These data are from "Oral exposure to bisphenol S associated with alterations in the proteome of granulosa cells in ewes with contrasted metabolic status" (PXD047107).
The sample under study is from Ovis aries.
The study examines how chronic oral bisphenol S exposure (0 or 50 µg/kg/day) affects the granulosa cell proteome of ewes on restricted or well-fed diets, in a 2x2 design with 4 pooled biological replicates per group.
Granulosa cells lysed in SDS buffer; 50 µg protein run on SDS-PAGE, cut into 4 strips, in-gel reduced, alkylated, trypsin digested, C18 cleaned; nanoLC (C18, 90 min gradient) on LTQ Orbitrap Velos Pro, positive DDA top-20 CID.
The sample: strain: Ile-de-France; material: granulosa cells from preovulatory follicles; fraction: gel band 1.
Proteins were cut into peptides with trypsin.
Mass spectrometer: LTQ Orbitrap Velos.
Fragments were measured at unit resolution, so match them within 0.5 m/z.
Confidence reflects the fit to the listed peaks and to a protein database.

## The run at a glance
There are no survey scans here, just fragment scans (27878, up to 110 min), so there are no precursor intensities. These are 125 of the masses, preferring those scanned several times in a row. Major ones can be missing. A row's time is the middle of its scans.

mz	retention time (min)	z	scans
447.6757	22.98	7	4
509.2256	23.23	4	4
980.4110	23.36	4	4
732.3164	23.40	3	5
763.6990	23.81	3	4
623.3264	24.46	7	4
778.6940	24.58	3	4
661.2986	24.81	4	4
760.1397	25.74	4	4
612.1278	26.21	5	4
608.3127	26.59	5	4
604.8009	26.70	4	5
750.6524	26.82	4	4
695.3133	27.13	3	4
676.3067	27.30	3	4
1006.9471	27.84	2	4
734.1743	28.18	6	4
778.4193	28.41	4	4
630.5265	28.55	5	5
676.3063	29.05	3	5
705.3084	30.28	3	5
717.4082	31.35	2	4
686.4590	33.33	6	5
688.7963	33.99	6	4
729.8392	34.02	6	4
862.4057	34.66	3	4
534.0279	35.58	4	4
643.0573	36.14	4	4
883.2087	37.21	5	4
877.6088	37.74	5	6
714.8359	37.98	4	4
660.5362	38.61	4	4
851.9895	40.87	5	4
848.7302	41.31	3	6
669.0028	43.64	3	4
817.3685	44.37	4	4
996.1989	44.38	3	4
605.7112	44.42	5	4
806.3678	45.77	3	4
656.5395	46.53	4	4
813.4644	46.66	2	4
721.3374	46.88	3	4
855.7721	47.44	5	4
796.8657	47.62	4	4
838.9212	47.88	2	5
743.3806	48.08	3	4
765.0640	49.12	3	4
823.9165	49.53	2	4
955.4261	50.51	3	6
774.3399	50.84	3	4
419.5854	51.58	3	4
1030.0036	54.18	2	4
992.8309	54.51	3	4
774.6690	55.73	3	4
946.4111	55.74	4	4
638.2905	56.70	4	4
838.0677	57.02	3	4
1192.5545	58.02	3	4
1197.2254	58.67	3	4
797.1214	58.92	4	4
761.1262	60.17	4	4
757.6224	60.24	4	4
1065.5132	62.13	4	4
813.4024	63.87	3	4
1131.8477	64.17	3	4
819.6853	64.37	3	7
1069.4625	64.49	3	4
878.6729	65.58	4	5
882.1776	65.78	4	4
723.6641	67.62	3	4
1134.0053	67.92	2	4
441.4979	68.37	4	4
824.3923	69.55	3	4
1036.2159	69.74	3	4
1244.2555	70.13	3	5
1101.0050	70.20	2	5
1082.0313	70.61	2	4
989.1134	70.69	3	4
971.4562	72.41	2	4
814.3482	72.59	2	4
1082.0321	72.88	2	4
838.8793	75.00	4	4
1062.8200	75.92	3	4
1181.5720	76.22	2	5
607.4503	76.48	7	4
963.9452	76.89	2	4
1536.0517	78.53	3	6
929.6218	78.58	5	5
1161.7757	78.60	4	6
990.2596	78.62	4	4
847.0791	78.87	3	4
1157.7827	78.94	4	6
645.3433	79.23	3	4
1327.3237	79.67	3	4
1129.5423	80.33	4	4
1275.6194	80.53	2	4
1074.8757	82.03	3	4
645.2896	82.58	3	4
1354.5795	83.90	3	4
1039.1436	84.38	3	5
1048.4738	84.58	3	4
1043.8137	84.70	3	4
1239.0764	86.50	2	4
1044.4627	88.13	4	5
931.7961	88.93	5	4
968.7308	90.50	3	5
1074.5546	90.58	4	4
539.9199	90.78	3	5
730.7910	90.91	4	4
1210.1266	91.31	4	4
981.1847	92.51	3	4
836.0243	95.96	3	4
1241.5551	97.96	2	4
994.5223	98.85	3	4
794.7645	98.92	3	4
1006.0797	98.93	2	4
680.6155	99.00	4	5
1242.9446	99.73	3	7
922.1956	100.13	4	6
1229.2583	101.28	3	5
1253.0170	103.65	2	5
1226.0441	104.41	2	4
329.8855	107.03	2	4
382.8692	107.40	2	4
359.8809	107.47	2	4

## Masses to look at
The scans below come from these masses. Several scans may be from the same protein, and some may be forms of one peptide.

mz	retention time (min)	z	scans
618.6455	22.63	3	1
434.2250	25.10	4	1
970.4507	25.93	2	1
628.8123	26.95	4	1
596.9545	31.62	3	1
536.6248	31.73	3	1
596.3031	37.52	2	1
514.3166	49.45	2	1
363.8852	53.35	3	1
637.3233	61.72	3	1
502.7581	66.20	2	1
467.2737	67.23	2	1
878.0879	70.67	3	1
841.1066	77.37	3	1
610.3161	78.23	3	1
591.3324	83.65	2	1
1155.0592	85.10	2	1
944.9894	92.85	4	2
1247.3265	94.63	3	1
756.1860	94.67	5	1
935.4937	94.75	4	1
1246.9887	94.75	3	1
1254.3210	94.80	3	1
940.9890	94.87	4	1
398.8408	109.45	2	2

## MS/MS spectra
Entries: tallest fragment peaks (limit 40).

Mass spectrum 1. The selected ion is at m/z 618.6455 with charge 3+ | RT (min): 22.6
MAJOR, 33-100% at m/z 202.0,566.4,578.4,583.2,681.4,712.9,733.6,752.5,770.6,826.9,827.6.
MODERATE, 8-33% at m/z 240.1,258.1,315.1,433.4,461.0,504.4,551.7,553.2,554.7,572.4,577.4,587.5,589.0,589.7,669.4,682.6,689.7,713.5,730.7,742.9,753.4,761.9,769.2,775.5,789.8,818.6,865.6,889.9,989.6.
First choice: SNLDSSKQELADYKQK [99%]
Assigned peaks: {"b3": 315.1, "y7++": 433.4, "y14+++ or b10++": 551.7, "y4": 566.4, "b11-H2O++": 578.4, "b11++": 587.5, "y11++": 669.4, "y5": 681.4, "y5 isotope": 682.6, "y12++": 712.9, "y6": 752.5, "y6 isotope": 753.4, "y13++": 770.6, "y14++": 826.9, "y7": 865.6, "b9": 989.6}

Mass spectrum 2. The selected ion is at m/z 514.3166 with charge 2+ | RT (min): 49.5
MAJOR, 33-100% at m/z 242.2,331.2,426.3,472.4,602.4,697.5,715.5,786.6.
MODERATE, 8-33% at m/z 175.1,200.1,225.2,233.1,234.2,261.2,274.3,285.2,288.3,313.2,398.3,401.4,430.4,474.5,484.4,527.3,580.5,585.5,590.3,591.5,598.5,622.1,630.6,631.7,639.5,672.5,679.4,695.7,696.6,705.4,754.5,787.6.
First choice: GAALITAVGVR [99%]
Assigned peaks: {"y1": 175.1, "b3": 200.1, "y2": 274.3, "a4": 285.2, "b4": 313.2, "y3": 331.2, "a5": 398.3, "b5": 426.3, "y4": 430.4, "b6": 527.3, "b7-H2O": 580.5, "b7": 598.5, "y6": 602.4, "b8-H2O": 679.4, "b8": 697.5, "y7": 715.5, "b9": 754.5}

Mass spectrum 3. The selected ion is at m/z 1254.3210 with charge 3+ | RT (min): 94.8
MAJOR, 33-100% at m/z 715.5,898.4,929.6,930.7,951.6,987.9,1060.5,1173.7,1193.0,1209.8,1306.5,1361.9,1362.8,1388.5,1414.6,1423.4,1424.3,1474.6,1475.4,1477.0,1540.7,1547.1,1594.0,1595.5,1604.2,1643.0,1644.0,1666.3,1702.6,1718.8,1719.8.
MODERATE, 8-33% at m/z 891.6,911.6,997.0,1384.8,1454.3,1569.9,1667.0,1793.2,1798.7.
First choice: no confident match

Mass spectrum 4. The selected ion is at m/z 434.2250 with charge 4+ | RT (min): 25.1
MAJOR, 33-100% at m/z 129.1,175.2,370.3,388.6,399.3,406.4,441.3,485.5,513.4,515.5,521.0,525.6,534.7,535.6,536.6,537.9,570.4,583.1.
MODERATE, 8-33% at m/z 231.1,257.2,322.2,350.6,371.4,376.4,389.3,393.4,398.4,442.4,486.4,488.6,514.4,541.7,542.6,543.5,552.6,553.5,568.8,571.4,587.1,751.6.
First choice: RVNAEDGLKHEYFR [99%]
Assigned peaks: {"a1 or b2++": 129.1, "y1": 175.2, "y2": 322.2, "b3": 370.3, "b3 isotope": 371.4, "y5++": 376.4, "y9+++": 389.3, "b4": 441.3, "b4 isotope": 442.4, "y3": 485.5, "y3 isotope": 486.4, "y8++": 525.6, "b5": 570.4, "b5 isotope": 571.4, "y9++": 583.1}

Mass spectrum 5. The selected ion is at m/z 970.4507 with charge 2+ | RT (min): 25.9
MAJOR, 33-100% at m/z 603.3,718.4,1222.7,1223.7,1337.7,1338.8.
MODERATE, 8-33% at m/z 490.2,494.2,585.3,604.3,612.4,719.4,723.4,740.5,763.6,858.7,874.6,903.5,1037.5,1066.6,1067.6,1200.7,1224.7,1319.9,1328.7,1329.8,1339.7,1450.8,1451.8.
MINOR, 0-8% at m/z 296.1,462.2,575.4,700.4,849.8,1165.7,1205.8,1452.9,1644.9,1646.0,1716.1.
First choice: not identified

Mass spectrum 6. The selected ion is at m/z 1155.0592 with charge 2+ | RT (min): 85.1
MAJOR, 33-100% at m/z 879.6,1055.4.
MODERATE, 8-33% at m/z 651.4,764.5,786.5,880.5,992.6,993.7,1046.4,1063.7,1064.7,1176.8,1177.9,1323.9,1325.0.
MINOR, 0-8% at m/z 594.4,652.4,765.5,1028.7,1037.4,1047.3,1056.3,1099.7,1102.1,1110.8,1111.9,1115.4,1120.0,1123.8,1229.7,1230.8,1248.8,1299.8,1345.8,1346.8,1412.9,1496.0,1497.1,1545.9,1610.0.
First choice: SIPDGTENGDFLALDLGGTNFR [99%]
Assigned peaks: {"y5": 594.4, "y6": 651.4, "y6 isotope": 652.4, "y7": 764.5, "y7 isotope": 765.5, "a8": 786.5, "y8": 879.6, "y8 isotope": 880.5, "y9": 992.6, "y9 isotope": 993.7, "y20-H2O++": 1046.4, "y20++": 1055.4, "y10": 1063.7, "y10 isotope": 1064.7, "y21++": 1111.9, "y11": 1176.8, "y11 isotope": 1177.9, "b12-NH3": 1229.7, "b13-H2O": 1299.8, "y12": 1323.9, "y12 isotope": 1325.0, "b14-H2O": 1412.9, "y14": 1496.0, "y14 isotope": 1497.1, "b15": 1545.9, "y15": 1610.0}

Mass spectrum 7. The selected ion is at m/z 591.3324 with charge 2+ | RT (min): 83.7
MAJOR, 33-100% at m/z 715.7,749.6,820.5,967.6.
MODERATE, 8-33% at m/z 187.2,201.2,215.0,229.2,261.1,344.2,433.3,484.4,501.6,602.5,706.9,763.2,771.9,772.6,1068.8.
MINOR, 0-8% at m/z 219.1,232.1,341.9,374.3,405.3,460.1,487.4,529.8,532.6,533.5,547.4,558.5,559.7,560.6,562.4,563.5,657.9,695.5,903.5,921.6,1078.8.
First choice: ITFAFDLLGGK [99%]
Assigned peaks: {"a2": 187.2, "b2": 215.0, "y3": 261.1, "b3-H2O": 344.2, "y4": 374.3, "a4": 405.3, "b4": 433.3, "y9++": 484.4, "y5": 487.4, "b5-H2O": 562.4, "y6": 602.5, "b6": 695.5, "y7": 749.6, "y8": 820.5, "b8-H2O": 903.5, "b8": 921.6, "y9": 967.6, "y10": 1068.8}

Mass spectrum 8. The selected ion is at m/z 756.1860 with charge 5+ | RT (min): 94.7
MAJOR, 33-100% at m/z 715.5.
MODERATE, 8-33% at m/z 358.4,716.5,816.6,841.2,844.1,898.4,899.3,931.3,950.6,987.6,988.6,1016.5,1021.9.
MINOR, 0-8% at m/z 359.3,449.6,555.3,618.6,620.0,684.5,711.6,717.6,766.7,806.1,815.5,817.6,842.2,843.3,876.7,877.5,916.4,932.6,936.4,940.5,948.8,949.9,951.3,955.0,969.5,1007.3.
First choice: APSAEVEMTAYVLLAHLTAQPALTSEDLTPATSIVK, carrying a calcium ion in place of two protons (+37.947 Da) at an undetermined site [40%] or another sequence or form [60%]
Assigned peaks: {"y7++": 358.4, "b6": 555.3, "y6": 618.6, "b7": 684.5, "y7": 715.5, "y7 isotope": 716.5, "b8": 815.5, "y8": 816.6, "y8 isotope": 817.6, "y16++": 841.2, "y26+++": 931.3, "b10-H2O": 969.5, "b10": 987.6, "y28+++": 988.6}

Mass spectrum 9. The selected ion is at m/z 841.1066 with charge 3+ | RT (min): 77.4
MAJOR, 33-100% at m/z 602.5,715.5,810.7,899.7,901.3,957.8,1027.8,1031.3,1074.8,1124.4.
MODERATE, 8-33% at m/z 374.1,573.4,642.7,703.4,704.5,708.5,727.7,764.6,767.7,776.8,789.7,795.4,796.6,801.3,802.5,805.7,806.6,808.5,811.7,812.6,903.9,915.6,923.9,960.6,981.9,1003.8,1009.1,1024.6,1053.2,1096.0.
First choice: C(cam)NVSFLLSEDGSGKGAALITAVGVR [99%]
Assigned peaks: {"b3": 374.1, "y6": 602.5, "b6-H2O": 703.4, "b6-NH3": 704.5, "y7": 715.5, "y16-H2O++": 727.7, "b15-H2O++": 767.7, "b15++": 776.8, "y17++": 801.3, "a7": 806.6, "y9": 899.7, "y19++": 901.3, "b18++": 903.9, "y20++": 957.8, "b19++": 960.6, "y11": 1027.8, "y21++": 1031.3, "y22++": 1074.8, "y23++": 1124.4}

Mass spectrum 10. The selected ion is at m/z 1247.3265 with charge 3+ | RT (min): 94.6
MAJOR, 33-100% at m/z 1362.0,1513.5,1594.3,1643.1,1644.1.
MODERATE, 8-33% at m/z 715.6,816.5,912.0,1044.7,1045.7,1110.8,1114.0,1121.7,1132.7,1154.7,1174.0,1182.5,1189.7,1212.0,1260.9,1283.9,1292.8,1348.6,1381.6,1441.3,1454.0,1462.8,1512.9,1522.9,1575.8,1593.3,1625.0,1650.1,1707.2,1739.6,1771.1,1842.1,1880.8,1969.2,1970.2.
First choice: APSAEVEMTAYVLLAHLTAQPALTSEDLTPATSIVK with an M+1 precursor [90%]
Assigned peaks: {"y7": 715.6, "y8": 816.5, "y10": 1044.7, "y10 isotope": 1045.7, "y11": 1174.0, "y12": 1260.9, "b25++": 1283.9, "b26++": 1348.6, "y13": 1362.0, "b29++": 1512.9, "y30++": 1593.3, "y16-H2O": 1625.0, "y16": 1643.1, "y16 isotope": 1644.1, "y32++": 1707.2, "y17": 1771.1, "y18": 1842.1, "b19": 1969.2, "b19 isotope": 1970.2}

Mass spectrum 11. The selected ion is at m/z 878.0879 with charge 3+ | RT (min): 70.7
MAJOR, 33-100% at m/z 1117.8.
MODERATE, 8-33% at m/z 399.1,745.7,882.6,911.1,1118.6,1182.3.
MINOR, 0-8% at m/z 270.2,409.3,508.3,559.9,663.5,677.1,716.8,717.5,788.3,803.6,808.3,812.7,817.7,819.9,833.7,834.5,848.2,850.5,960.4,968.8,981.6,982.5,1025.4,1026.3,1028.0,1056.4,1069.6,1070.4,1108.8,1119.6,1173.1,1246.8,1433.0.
First choice: no confident match

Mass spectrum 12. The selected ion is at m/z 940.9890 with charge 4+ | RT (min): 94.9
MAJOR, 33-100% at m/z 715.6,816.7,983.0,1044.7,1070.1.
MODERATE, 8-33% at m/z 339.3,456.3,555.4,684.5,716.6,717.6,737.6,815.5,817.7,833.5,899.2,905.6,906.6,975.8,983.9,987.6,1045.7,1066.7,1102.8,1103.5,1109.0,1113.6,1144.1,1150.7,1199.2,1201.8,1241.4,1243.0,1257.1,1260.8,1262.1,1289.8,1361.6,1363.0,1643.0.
First choice: no reliable match

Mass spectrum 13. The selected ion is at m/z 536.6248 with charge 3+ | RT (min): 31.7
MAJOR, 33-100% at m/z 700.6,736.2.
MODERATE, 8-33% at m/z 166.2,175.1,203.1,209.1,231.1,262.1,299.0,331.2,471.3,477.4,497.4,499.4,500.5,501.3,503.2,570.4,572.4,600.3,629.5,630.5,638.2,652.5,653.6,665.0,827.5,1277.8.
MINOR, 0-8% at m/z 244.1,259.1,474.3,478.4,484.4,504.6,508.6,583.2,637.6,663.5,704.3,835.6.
First choice: HAAAIQAISLDADRR [99%]
Assigned peaks: {"y2++": 166.2, "y1": 175.1, "b2": 209.1, "y4++": 259.1, "b3-H2O": 262.1, "y2": 331.2, "y4-H2O": 499.4, "y9++": 508.6, "y11++": 629.5, "b13-H2O++": 630.5, "b7": 663.5, "y12++": 665.0, "y13++": 700.6, "y14++": 736.2, "b13": 1277.8}

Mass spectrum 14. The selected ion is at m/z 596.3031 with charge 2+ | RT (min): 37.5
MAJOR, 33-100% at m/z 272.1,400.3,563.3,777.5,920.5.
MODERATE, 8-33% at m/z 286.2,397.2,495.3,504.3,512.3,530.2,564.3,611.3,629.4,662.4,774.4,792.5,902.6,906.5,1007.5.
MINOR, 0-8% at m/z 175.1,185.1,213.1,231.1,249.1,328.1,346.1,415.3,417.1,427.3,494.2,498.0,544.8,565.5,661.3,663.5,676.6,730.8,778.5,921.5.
First choice: ALTEDVYQPR [99%]
Assigned peaks: {"y1": 175.1, "b2": 185.1, "y2": 272.1, "b3": 286.2, "b4-H2O": 397.2, "y3": 400.3, "b4": 415.3, "y8-H2O++": 495.3, "y8++": 504.3, "b5-H2O": 512.3, "b5": 530.2, "y4": 563.3, "y4 isotope": 564.3, "b6-H2O": 611.3, "b6": 629.4, "y5": 662.4, "y5 isotope": 663.5, "b7-H2O": 774.4, "y6": 777.5, "y6 isotope": 778.5, "b7": 792.5, "b8-H2O": 902.6, "y7": 906.5, "b8": 920.5, "b8 isotope": 921.5, "y8": 1007.5}

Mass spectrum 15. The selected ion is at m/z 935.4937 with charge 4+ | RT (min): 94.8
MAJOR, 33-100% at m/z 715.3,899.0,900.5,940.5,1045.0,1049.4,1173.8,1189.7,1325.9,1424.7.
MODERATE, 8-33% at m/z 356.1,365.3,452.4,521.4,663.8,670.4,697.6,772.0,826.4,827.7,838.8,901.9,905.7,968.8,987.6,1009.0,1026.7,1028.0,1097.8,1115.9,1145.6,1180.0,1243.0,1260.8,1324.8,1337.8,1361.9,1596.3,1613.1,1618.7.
First choice: APSAEVEMTAYVLLAHLTAQPALTSEDLTPATSIVK [90%]
Assigned peaks: {"y7-H2O": 697.6, "y7": 715.3, "b17++": 899.0, "b18-H2O++": 940.5, "b10": 987.6, "y10-H2O": 1026.7, "y10": 1045.0, "b20++": 1049.4, "y11": 1173.8, "y12": 1260.8, "y13": 1361.9}

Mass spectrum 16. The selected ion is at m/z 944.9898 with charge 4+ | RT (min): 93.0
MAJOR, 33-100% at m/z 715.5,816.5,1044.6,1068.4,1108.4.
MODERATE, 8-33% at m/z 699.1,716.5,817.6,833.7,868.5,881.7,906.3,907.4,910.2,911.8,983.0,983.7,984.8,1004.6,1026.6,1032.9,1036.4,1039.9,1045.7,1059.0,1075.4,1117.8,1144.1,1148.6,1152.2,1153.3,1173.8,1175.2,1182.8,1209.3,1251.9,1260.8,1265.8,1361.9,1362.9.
First choice: unassigned

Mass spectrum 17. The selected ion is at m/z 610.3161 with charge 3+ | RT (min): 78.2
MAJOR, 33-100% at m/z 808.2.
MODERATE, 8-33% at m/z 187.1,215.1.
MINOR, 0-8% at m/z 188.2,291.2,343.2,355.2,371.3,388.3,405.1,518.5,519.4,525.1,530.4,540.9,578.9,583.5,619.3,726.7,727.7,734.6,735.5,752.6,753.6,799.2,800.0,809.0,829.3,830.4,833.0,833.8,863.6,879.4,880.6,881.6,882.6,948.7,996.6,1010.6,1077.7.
First choice: TIYDKLVDEFSLNSGK [99%]
Assigned peaks: {"y2-NH3 or a2": 187.1, "b2": 215.1, "y3": 291.2, "y5": 518.5, "y5 isotope": 519.4, "y13++": 726.7, "y7": 752.6, "y7 isotope": 753.6, "y14-H2O++": 799.2, "y14++": 808.2, "y8-H2O": 863.6, "y8": 881.6, "y8 isotope": 882.6, "b8": 948.7, "y9": 996.6, "b9": 1077.7}

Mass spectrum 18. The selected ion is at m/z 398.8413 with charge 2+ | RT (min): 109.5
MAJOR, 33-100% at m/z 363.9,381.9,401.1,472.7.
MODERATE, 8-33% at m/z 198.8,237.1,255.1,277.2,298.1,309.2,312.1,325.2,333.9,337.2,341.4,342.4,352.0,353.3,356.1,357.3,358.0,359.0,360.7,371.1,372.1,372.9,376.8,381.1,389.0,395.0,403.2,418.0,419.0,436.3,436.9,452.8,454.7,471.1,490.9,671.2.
First choice: unassigned

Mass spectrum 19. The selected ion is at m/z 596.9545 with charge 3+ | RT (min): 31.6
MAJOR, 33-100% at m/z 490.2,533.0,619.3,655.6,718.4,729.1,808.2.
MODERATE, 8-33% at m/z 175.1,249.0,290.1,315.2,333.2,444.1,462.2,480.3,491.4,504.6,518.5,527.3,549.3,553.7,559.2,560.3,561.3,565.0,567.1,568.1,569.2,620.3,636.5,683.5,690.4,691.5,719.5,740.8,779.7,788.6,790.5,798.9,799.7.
First choice: SSGTFSTKFQVENSNR [99%]
Assigned peaks: {"b2 or y1": 175.1, "b4": 333.2, "b5-H2O": 462.2, "b5": 480.3, "y4": 490.2, "y4 isotope": 491.4, "b10-H2O++": 527.3, "b6-H2O": 549.3, "y9++": 561.3, "y5": 619.3, "y5 isotope": 620.3, "y11++": 655.6, "y6": 718.4, "y6 isotope": 719.5, "y12++": 729.1, "y13++": 779.7, "b15-H2O++ or y14-H2O++": 798.9, "y14++ or b15++": 808.2}

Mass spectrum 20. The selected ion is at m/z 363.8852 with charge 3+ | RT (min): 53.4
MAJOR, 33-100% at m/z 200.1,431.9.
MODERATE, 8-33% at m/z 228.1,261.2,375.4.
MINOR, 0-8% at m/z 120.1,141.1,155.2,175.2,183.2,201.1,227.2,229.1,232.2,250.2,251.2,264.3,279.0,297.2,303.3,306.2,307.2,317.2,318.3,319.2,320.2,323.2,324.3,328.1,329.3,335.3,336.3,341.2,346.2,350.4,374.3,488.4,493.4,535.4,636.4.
First choice: NILIDFAKR [99%]
Assigned peaks: {"imm(F)": 120.1, "y1": 175.2, "a2": 200.1, "b2": 228.1, "y4++": 261.2, "y2": 303.3, "y3": 374.3, "y6++": 375.4, "y7++": 431.9}

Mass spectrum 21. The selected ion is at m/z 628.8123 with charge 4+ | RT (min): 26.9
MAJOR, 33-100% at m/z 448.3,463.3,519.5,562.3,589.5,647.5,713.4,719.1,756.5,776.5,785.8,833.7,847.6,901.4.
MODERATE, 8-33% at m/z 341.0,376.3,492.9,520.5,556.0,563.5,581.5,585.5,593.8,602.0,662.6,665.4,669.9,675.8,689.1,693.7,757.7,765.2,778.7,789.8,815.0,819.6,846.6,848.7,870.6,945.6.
First choice: ASSLEHSLESERTTHAEQASTLK [99%]
Assigned peaks: {"y4": 448.3, "y9++": 492.9, "y5": 519.5, "y15+++": 563.5, "y11++": 593.8, "y6": 647.5, "b18+++": 665.4, "y18+++": 675.8, "y19+++": 719.1, "b14++": 765.2, "y7": 776.5, "y21+++": 785.8, "b22+++": 789.8, "b15++": 833.7, "y8": 847.6, "y8 isotope": 848.7, "y16++": 901.4}

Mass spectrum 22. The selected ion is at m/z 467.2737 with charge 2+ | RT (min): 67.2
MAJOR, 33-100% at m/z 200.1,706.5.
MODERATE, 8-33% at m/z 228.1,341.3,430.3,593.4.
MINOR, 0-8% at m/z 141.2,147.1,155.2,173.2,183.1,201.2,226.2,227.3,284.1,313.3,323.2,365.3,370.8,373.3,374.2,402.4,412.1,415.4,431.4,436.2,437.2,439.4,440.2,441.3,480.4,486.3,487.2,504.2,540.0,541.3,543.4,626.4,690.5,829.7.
First choice: NILIDFAK [98%]
Assigned peaks: {"a2": 200.1, "b2": 228.1, "b3": 341.3, "y3": 365.3, "y4": 480.4, "y5": 593.4, "y6": 706.5}

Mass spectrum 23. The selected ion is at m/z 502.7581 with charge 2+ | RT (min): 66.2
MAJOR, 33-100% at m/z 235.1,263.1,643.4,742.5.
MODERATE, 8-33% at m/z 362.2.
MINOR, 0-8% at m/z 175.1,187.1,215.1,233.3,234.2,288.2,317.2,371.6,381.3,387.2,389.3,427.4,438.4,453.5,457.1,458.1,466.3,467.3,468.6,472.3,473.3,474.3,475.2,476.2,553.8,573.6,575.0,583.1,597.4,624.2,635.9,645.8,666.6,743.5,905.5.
First choice: VYVFDFSK [99%]
Assigned peaks: {"a2": 235.1, "b2": 263.1, "b3": 362.2, "y3": 381.3, "b5": 624.2, "y5": 643.4, "y6": 742.5, "y7": 905.5}

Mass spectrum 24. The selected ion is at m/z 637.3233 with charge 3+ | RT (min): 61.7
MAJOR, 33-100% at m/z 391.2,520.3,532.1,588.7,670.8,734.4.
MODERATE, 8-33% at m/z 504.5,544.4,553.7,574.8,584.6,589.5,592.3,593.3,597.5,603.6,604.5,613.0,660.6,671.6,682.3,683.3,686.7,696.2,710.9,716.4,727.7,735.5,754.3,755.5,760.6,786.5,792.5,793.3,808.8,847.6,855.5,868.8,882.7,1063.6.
First choice: FVKEPAFEDITLESER [75%] or another sequence or form [25%]
Assigned peaks: {"y3": 391.2, "b4": 504.5, "y4": 520.3, "b9++": 532.1, "b10++ or y15+++": 588.7, "b12++": 696.2, "y6-H2O": 716.4, "y6": 734.4, "y6 isotope": 735.5, "b13++": 760.6, "y7": 847.6, "b15++": 868.8, "b9": 1063.6}

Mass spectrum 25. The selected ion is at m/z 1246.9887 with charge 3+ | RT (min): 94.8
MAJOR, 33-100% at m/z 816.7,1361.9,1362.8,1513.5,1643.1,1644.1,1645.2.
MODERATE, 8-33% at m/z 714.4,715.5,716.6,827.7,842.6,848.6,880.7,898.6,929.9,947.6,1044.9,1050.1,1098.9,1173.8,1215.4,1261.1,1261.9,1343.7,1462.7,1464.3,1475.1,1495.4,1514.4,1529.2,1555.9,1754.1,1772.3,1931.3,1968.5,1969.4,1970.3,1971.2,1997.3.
The same neutral mass as scan 15, in a different charge state and at about the same time. Recurring here: scan 15's y7, y10, y11, y12 and y13.
First choice: APSAEVEMTAYVLLAHLTAQPALTSEDLTPATSIVK [90%]
Assigned peaks: {"y7": 715.5, "y7 isotope": 716.6, "y8": 816.7, "b16++": 842.6, "b9-H2O": 898.6, "y9": 929.9, "y10": 1044.9, "y11": 1173.8, "y12": 1261.1, "y12 isotope": 1261.9, "y13": 1361.9, "b13": 1362.8, "b28++": 1462.7, "y14": 1475.1, "y16": 1643.1, "y16 isotope": 1644.1, "y17-NH3": 1754.1}

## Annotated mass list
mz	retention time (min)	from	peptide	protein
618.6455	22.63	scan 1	SNLDSSKQELADYKQK	Golgin subfamily A member 5 (A0A835ZQZ0)
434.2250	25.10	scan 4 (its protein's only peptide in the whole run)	RVNAEDGLKHEYFR	CDK11B (rests on one peptide)
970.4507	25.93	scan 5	not assigned	-
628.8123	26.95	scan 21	ASSLEHSLESERTTHAEQASTLK	NUMA1
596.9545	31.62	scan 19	SSGTFSTKFQVENSNR	Alpha-2-macroglobulin (A0A836D4P6)
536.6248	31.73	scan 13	HAAAIQAISLDADRR	SEMA7A
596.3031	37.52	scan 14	ALTEDVYQPR	Alpha-2-macroglobulin (A0A836D4P6)
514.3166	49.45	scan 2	GAALITAVGVR	HK1
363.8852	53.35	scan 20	NILIDFAKR	HK1
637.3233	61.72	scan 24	FVKEPAFEDITLESER (uncertain)	PRPF40A, if the peptide is right
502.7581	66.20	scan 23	VYVFDFSK	SEMA7A
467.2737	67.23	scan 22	NILIDFAK	HK1
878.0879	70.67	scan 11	not assigned	-
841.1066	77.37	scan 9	C(cam)NVSFLLSEDGSGKGAALITAVGVR	HK1
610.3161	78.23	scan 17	TIYDKLVDEFSLNSGK	HK1
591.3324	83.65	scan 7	ITFAFDLLGGK	Uncharacterized protein (A0A6P3E697)
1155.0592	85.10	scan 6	SIPDGTENGDFLALDLGGTNFR	HK1
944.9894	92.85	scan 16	not assigned	-
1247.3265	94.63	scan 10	APSAEVEMTAYVLLAHLTAQPALTSEDLTPATSIVK with an M+1 precursor	Alpha-2-macroglobulin (A0A836D4P6)
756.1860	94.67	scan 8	APSAEVEMTAYVLLAHLTAQPALTSEDLTPATSIVK with a calcium ion in place of two protons (+37.947 Da); the site is not settled (only a guess)	Alpha-2-macroglobulin (A0A836D4P6), if the peptide is right
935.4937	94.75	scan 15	APSAEVEMTAYVLLAHLTAQPALTSEDLTPATSIVK	Alpha-2-macroglobulin (A0A836D4P6)
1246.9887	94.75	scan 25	APSAEVEMTAYVLLAHLTAQPALTSEDLTPATSIVK	Alpha-2-macroglobulin (A0A836D4P6)
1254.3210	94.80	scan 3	not assigned	-
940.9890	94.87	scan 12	not assigned	-
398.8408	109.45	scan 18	not assigned	-

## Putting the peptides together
- Scans 2, 6, 9, 17, 20 and 22: 6 peptides of Hexokinase 1 (HK1, A0AC11DNU0). These scans cover residues 592-613, 797-812, 830-838 and 960-984 of its 991 residues.
- Scans 10, 14, 15, 19 and 25: 3 peptides of Alpha-2-macroglobulin (JEQ12_014972, A0A836D4P6). These scans cover residues 1199-1244 and 1290-1305 of its 1693 residues. Scan 8 may belong here too.
- Scans 13 and 23: 2 peptides of Semaphorin 7A (JohnMiltonHagen blood group) (SEMA7A, A0AC11CIL4). These scans cover residues 93-100 and 531-545 of its 736 residues.